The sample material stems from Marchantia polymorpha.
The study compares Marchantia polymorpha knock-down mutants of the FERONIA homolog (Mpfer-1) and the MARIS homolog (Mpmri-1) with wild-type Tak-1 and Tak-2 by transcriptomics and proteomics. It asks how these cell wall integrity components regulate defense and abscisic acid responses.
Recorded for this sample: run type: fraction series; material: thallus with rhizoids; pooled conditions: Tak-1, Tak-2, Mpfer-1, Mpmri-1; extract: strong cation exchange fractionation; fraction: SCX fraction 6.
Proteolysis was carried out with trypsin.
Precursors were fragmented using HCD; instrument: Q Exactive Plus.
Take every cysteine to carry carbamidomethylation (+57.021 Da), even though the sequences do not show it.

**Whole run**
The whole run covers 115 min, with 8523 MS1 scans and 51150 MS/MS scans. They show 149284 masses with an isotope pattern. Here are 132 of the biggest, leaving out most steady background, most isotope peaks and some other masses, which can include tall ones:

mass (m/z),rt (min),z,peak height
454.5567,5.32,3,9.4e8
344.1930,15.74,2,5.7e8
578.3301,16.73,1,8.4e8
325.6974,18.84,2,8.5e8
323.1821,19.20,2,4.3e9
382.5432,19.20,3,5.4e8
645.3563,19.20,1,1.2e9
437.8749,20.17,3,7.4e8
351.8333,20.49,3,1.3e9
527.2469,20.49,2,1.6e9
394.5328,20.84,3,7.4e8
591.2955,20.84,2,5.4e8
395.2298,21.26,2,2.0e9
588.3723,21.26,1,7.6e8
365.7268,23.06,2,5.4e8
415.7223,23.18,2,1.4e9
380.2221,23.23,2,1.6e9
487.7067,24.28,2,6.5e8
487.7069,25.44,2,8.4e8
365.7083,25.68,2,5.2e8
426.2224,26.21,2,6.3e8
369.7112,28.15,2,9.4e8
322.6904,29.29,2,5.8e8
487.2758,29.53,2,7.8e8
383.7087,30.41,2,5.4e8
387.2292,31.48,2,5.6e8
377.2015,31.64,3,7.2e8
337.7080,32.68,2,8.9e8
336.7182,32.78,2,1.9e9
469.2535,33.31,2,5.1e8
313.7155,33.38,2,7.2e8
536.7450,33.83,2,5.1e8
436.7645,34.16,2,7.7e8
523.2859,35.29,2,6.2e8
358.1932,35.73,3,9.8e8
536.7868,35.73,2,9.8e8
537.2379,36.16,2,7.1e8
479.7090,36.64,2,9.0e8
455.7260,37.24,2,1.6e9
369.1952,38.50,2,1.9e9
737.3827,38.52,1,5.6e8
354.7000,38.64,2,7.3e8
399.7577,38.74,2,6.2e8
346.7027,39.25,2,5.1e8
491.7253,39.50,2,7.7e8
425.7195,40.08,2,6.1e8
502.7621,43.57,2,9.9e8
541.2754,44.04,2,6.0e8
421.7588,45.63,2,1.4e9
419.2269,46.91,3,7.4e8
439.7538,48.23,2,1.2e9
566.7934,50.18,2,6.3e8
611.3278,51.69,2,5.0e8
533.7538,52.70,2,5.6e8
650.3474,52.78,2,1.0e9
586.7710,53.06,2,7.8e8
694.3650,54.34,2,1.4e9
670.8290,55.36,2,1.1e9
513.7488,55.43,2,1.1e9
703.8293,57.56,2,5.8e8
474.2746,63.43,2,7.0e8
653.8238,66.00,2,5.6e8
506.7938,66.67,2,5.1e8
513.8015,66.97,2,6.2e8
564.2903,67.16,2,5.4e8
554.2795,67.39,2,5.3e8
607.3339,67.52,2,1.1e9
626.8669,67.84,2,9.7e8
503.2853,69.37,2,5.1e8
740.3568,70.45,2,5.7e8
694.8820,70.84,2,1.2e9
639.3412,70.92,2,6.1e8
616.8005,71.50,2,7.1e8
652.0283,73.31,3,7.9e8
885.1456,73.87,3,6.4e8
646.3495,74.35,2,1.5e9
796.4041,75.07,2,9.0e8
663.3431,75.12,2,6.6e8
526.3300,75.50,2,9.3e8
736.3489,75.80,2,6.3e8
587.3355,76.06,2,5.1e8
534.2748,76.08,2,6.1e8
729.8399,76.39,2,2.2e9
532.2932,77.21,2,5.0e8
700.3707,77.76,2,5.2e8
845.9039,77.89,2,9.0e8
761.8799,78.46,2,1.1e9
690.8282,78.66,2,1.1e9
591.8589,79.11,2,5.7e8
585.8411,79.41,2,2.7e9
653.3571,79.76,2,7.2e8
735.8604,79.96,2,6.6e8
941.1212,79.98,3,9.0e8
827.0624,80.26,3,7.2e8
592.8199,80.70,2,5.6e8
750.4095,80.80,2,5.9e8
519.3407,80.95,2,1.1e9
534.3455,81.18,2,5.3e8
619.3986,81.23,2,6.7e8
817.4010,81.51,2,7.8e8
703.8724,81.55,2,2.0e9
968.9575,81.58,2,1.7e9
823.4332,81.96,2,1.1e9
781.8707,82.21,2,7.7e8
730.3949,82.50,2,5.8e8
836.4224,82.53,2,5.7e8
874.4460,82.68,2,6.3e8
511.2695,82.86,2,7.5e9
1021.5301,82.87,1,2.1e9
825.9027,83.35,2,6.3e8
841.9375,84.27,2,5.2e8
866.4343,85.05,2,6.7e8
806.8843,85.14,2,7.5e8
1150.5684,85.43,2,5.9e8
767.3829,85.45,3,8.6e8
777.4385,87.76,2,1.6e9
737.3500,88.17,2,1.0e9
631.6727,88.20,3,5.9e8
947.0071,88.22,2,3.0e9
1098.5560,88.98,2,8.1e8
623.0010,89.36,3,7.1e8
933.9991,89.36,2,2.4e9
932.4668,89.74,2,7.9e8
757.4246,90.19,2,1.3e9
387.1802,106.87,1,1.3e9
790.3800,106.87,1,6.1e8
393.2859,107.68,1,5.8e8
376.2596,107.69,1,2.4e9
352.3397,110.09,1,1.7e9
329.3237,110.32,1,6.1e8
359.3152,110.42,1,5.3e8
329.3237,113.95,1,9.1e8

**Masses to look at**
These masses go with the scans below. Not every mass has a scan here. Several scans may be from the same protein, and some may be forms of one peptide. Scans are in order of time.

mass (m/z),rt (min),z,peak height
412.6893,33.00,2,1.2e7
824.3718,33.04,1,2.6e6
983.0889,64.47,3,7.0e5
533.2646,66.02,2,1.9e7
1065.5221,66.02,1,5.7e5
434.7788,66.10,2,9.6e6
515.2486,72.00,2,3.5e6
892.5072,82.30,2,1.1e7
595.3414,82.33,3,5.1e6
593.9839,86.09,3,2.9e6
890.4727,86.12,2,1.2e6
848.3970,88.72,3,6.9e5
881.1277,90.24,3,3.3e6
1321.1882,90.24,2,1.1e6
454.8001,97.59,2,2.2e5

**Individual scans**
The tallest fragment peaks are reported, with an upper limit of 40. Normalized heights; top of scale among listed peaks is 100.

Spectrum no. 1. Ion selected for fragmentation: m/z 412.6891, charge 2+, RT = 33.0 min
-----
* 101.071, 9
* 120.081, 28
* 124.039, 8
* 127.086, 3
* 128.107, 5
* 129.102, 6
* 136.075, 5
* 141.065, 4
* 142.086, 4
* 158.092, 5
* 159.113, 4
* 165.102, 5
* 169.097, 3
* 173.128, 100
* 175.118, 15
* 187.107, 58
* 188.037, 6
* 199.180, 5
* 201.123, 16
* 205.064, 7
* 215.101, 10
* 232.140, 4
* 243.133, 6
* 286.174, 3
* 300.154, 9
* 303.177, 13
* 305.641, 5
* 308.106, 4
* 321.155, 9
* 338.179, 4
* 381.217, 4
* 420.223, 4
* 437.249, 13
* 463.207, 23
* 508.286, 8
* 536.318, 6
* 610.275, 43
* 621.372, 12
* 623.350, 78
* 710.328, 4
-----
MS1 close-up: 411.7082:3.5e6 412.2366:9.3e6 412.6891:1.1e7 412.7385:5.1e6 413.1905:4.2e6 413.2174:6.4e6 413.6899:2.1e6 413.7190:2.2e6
Best match: DVFCAGR 99%
Protein: T-complex protein 1 subunit eta (AXG93_4259s1110, A0A176WS04)
Peak assignments: 187.107 (a2), 610.275 (y5), 120.081 (imm F), 463.207 (y4), 175.118 (y1), 303.177 (y3), 215.101 (b2), 158.092 (y1-NH3), 305.641 (y5++), 232.140 (y2)

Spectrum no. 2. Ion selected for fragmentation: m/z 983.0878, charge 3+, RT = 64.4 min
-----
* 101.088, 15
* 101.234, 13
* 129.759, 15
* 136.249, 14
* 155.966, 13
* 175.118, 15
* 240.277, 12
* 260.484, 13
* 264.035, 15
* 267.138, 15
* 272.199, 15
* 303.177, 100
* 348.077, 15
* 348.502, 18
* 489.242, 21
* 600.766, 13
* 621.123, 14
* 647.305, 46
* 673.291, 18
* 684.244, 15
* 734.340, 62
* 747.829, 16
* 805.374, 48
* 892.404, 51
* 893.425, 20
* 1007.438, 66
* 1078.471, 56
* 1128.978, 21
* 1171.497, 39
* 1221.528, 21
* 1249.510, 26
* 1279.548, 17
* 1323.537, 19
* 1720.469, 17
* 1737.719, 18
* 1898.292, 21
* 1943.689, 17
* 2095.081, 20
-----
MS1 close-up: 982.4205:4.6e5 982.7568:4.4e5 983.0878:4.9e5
Best match: no peptide assigned

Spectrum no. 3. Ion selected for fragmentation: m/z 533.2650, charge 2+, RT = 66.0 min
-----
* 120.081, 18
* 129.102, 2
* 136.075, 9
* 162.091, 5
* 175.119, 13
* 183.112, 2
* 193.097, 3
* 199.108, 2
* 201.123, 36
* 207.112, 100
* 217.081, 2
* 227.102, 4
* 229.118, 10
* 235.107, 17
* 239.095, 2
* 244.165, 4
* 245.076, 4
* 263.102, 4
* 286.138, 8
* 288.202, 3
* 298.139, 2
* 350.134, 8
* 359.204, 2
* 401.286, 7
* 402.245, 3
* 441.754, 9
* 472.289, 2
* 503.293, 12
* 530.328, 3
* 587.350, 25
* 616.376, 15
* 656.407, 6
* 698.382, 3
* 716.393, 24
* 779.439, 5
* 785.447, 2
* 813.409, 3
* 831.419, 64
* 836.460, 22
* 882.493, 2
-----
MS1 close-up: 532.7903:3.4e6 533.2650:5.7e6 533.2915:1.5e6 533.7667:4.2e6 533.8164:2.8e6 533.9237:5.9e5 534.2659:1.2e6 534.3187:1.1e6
Best match: SFDEGELLR 99%
Protein: Glutamyl-tRNA(Gln) amidotransferase subunit A, chloroplastic/mitochondrial (GATA, A0A2R6X8W4)
Peak assignments: 207.112 (a2), 831.419 (y7), 587.350 (y5), 716.393 (y6), 120.081 (imm F), 235.107 (b2), 175.119 (y1), 350.134 (b3), 401.286 (y3), 263.102 (int FD), 245.076 (int DE), 698.382 (y6-H2O), 813.409 (y7-H2O), 530.328 (y4), 288.202 (y2), 217.081 (int DE-CO)
Apparently also in the isolation window: DLGYLTVQR/2 at m/z 532.79, with 229.118 (b2), 286.138 (b3), 402.245 (y3), 503.293 (y4), 616.376 (y5), 779.439 (y6), 836.460 (y7)

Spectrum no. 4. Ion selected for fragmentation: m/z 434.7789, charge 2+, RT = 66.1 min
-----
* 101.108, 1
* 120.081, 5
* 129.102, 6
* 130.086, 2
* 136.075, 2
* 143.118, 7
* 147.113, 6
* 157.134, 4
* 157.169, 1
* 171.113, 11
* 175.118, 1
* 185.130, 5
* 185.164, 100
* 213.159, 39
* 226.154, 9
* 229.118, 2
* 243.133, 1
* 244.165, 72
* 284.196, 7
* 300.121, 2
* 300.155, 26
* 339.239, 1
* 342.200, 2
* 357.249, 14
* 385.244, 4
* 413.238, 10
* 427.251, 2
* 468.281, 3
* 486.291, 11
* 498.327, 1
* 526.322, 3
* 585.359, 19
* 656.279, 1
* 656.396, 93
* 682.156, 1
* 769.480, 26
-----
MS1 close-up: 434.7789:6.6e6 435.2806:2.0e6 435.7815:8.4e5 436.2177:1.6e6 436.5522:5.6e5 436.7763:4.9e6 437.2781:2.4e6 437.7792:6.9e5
Best match: VLAVELPK 99%
Protein: Uroporphyrinogen-III synthase (AXG93_464s1180, A0A176WRC4)
Peak assignments: 185.164 (a2), 656.396 (y6), 244.165 (y2), 213.159 (b2), 300.155 (int AVE), 769.480 (y7), 585.359 (y5), 357.249 (y3), 171.113 (int AV), 486.291 (y4), 413.238 (int LAVE), 226.154 (y2-H2O), 284.196 (b3), 143.118 (int AV-CO), 147.113 (y1), 129.102 (y1-H2O), 185.130 (int LA), 385.244 (y7++), 157.134 (int LA-CO), 468.281 (y4-H2O), 229.118 (int VE), 130.086 (y1-NH3), 342.200 (int VEL), 243.133 (int EL), 101.108 (imm K), 339.239 (y3-H2O)

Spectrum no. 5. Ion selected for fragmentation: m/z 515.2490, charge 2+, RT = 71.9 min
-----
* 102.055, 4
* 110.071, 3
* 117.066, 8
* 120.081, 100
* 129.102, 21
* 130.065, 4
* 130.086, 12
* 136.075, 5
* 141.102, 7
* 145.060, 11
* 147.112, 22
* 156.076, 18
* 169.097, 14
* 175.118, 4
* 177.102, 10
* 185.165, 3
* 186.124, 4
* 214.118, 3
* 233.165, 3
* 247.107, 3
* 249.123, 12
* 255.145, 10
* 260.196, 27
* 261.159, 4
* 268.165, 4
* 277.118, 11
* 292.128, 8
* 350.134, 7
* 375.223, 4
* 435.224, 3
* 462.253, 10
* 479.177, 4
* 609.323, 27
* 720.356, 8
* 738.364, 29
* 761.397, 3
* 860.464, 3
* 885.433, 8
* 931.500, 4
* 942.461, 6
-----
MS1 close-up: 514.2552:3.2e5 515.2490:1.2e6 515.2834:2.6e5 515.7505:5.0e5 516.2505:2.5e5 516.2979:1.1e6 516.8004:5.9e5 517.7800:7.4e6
Best match: SGFEFSDLK 99%
Protein: Tyrosinase copper-binding domain-containing protein (AXG93_2615s1220, A0A176WCM7)
Peak assignments: 120.081 (imm F), 738.364 (y6), 260.196 (y2), 609.323 (y5), 147.112 (y1), 129.102 (y1-H2O), 249.123 (int FE-CO), 130.086 (y1-NH3), 277.118 (int FE), 145.060 (b2), 462.253 (y4), 292.128 (b3), 885.433 (y7), 117.066 (a2), 720.356 (y6-H2O), 350.134 (int FSD), 942.461 (y8), 375.223 (y3), 102.055 (imm E), 479.177 (int EFSD)

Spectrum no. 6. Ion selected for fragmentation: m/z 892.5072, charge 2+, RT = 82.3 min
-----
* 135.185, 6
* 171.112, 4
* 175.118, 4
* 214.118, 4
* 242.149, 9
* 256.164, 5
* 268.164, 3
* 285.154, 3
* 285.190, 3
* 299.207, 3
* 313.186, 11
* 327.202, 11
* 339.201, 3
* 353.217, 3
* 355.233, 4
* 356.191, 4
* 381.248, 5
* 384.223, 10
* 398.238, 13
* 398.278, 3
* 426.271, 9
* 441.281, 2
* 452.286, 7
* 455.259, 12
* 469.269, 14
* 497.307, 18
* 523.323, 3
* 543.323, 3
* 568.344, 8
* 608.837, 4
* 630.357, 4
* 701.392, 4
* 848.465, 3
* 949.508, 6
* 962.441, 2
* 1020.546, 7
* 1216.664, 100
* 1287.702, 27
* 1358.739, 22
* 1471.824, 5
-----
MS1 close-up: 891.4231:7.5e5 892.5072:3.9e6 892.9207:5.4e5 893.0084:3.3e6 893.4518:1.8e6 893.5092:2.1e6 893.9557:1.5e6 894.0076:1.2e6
Best match: VAAALAAPVATFASPTAVR 99%
Protein: Uroporphyrinogen-III synthase (AXG93_464s1180, A0A176WRC4)
Peak assignments: 1216.664 (y12), 1287.702 (y13), 1358.739 (y14), 497.307 (b6), 327.202 (int AAAL), 313.186 (b4), 242.149 (b3), 426.271 (b5), 568.344 (b7), 1020.546 (y10), 949.508 (y9), 256.164 (int AAL), 1471.824 (y15), 701.392 (y7), 214.118 (int AAA), 175.118 (y1), 608.837 (y12++), 630.357 (y6), 171.112 (b2), 848.465 (y8), 339.201 (int AAPV), 543.323 (y5), 398.278 (a5), 353.217 (int LAAP), 285.190 (a4), 268.164 (int APV)

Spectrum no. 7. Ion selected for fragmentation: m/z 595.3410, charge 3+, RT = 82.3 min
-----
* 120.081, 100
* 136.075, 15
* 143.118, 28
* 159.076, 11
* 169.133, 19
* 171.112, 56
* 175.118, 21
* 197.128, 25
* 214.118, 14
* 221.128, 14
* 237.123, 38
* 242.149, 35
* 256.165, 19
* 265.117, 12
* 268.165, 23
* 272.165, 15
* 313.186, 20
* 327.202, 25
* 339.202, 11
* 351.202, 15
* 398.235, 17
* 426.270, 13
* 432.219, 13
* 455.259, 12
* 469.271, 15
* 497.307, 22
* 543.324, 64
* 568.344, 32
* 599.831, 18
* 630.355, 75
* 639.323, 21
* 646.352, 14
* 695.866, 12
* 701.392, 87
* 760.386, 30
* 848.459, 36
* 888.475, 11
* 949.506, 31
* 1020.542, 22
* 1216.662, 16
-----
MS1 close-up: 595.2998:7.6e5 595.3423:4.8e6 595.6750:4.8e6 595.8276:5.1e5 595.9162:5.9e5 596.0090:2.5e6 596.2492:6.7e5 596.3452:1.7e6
Same neutral mass as scan 6, in a different charge state and at about the same time. The peaks in common include scan 6's y1, y5, y6, y7, y8, y9, y10 and y12.
Best match: VAAALAAPVATFASPTAVR 99%
Protein: Uroporphyrinogen-III synthase (AXG93_464s1180, A0A176WRC4)
Peak assignments: 120.081 (imm F), 701.392 (y7), 630.355 (y6), 543.324 (y5), 171.112 (b2), 848.459 (y8), 242.149 (b3), 568.344 (b7), 949.506 (y9), 143.118 (a2), 197.128 (int PV), 327.202 (int AAAL), 268.165 (int APV), 1020.542 (y10), 497.307 (b6), 175.118 (y1), 313.186 (b4), 256.165 (int AAL), 169.133 (int PV-CO), 599.831 (y12-H2O++), 1216.662 (y12), 272.165 (y5++), 351.202 (y7++), 214.118 (int AAA), 426.270 (b5), 159.076 (int AS), 339.202 (int AAPV)

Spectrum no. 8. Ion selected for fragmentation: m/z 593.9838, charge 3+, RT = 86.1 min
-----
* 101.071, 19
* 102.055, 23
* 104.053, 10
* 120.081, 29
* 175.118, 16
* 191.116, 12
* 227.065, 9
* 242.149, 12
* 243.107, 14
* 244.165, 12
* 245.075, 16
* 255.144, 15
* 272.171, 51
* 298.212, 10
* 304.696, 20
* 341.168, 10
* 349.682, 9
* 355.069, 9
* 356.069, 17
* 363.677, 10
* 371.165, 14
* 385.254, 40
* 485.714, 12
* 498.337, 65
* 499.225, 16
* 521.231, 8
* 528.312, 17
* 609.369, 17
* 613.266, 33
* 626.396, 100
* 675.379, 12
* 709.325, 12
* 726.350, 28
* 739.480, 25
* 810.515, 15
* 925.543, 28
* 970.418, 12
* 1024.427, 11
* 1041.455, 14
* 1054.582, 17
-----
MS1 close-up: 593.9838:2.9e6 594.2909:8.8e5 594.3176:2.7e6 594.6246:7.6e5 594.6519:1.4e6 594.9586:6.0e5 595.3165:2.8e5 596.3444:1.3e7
Best match: NQQQNIEDAIQLLPR 99%
Protein: MINDY deubiquitinase domain-containing protein (MARPO_0108s0010, A0A2R6WCS7)
Peak assignments: 626.396 (y5), 498.337 (y4), 272.171 (y2), 385.254 (y3), 613.266 (b5), 726.350 (b6), 925.543 (y8), 739.480 (y6), 102.055 (imm E), 101.071 (imm Q), 609.369 (y5-NH3), 1054.582 (y9), 175.118 (y1), 245.075 (int ED), 499.225 (b4), 810.515 (y7), 255.144 (y2-NH3), 371.165 (b3), 243.107 (b2), 1041.455 (b9), 970.418 (b8), 709.325 (b6-NH3), 242.149 (int IQ), 1024.427 (b9-NH3), 227.065 (int ED-H2O)

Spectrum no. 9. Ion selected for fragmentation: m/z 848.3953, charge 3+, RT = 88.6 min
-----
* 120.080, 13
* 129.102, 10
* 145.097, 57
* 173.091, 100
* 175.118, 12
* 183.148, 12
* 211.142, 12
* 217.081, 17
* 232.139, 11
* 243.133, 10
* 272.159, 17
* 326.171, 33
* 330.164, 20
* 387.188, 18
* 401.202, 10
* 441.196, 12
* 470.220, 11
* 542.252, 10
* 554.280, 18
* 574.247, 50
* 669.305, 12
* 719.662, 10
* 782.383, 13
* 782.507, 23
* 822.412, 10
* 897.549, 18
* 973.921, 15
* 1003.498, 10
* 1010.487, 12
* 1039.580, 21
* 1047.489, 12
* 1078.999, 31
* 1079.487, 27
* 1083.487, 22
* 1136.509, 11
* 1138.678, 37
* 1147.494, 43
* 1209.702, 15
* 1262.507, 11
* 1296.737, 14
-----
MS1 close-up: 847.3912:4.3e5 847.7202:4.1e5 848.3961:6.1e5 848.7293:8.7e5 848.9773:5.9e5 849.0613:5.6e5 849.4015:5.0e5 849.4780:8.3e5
Best match: TAVDPLDLDLDLDPM(ox)DYQQHGR 90%
Protein: MINDY deubiquitinase domain-containing protein (MARPO_0108s0010, A0A2R6WCS7)
Peak assignments: 173.091 (b2), 145.097 (a2), 574.247 (y9++), 1147.494 (y9), 326.171 (int DPL), 1078.999 (y18++), 1083.487 (y9-CH4SO), 387.188 (b4), 554.280 (int PLDLD), 272.159 (b3), 973.921 (y16++), 183.148 (int PL-CO), 441.196 (int DPLD), 211.142 (int PL), 175.118 (y1), 1136.509 (y19++), 1262.507 (y10), 232.139 (y2), 542.252 (y9-CH4SO++)

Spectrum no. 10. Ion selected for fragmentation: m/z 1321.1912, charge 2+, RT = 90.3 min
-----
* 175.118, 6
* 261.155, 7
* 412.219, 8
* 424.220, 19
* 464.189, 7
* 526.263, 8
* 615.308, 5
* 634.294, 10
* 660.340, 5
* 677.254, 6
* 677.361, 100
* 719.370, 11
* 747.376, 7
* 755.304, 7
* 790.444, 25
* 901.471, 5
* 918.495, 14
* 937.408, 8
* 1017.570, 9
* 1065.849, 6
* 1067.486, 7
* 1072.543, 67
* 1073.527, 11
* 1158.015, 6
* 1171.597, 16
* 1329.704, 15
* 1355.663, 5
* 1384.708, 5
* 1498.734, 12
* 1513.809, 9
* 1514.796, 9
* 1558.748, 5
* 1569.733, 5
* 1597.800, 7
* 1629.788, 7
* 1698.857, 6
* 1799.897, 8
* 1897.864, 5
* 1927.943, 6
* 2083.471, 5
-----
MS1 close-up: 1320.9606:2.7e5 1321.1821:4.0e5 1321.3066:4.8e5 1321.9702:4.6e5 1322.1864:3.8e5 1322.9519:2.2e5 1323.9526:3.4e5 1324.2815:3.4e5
Best match: VASATGGAVQTTVNNVVPEVLGICER 90%
Protein: T-complex protein 1 subunit eta (AXG93_4259s1110, A0A176WS04)
Peak assignments: 1072.543 (y9), 1171.597 (y10), 1498.734 (y13), 634.294 (y5), 412.219 (b5-H2O), 526.263 (b7-H2O), 1799.897 (y16), 1597.800 (y14), 747.376 (y6), 464.189 (y3), 1698.857 (y15), 1927.943 (y17), 175.118 (y1), 1384.708 (y12), 615.308 (b8)

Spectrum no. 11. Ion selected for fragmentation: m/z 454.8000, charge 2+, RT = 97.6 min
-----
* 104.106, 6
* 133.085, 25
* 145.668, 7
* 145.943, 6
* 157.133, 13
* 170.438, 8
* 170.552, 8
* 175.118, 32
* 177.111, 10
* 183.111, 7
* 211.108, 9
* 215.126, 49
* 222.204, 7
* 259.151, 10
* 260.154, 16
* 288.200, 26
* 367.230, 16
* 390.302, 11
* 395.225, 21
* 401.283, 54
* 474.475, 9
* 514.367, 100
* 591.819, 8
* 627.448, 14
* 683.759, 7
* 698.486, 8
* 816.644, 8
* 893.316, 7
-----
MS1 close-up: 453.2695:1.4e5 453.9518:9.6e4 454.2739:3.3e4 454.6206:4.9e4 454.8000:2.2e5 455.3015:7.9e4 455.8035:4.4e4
Best match: (pyro)-QVALLLLR 99%
Protein: Uncharacterized protein (AXG93_773s1480, A0A176W9T6)
Peak assignments: 514.367 (y4), 401.283 (y3), 175.118 (y1), 288.200 (y2), 395.225 (b4), 367.230 (a4), 627.448 (y5), 211.108 (b2), 698.486 (y6), 183.111 (a2)

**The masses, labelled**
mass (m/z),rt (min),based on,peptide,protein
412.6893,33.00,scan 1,DVFCAGR,T-complex protein 1 subunit eta (A0A176WS04)
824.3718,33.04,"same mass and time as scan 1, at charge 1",DVFCAGR,T-complex protein 1 subunit eta (A0A176WS04)
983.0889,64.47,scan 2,not assigned,-
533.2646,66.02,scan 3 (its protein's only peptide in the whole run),SFDEGELLR,GATA (rests on one peptide)
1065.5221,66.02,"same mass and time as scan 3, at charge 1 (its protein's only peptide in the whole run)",SFDEGELLR,GATA (rests on one peptide)
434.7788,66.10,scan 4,VLAVELPK,Uroporphyrinogen-III synthase (A0A176WRC4)
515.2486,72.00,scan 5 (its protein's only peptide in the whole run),SGFEFSDLK,Tyrosinase copper-binding domain-containing protein (A0A176WCM7) (rests on one peptide)
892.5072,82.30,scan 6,VAAALAAPVATFASPTAVR,Uroporphyrinogen-III synthase (A0A176WRC4)
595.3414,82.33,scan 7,VAAALAAPVATFASPTAVR,Uroporphyrinogen-III synthase (A0A176WRC4)
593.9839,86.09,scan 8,NQQQNIEDAIQLLPR,MINDY deubiquitinase domain-containing protein (A0A2R6WCS7)
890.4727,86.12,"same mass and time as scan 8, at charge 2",NQQQNIEDAIQLLPR,MINDY deubiquitinase domain-containing protein (A0A2R6WCS7)
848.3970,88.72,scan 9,TAVDPLDLDLDLDPM(ox)DYQQHGR,MINDY deubiquitinase domain-containing protein (A0A2R6WCS7)
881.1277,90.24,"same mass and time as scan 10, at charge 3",VASATGGAVQTTVNNVVPEVLGICER,T-complex protein 1 subunit eta (A0A176WS04)
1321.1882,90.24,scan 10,VASATGGAVQTTVNNVVPEVLGICER,T-complex protein 1 subunit eta (A0A176WS04)
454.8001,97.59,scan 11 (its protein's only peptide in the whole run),(pyro)-QVALLLLR,Uncharacterized protein (A0A176W9T6) (rests on one peptide)

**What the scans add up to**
- Scans 1 and 10: 2 peptides of T-complex protein 1 subunit eta (AXG93_4259s1110, A0A176WS04). These scans cover residues 378-384 and 393-418 of its 710 residues.
- Scans 4, 6 and 7: 2 peptides of Uroporphyrinogen-III synthase (AXG93_464s1180, A0A176WRC4). These scans cover residues 187-194 and 244-262 of its 491 residues.
- Scans 8 and 9: 2 peptides of MINDY deubiquitinase domain-containing protein (MARPO_0108s0010, A0A2R6WCS7). These scans cover residues 92-106 and 443-464 of its 786 residues.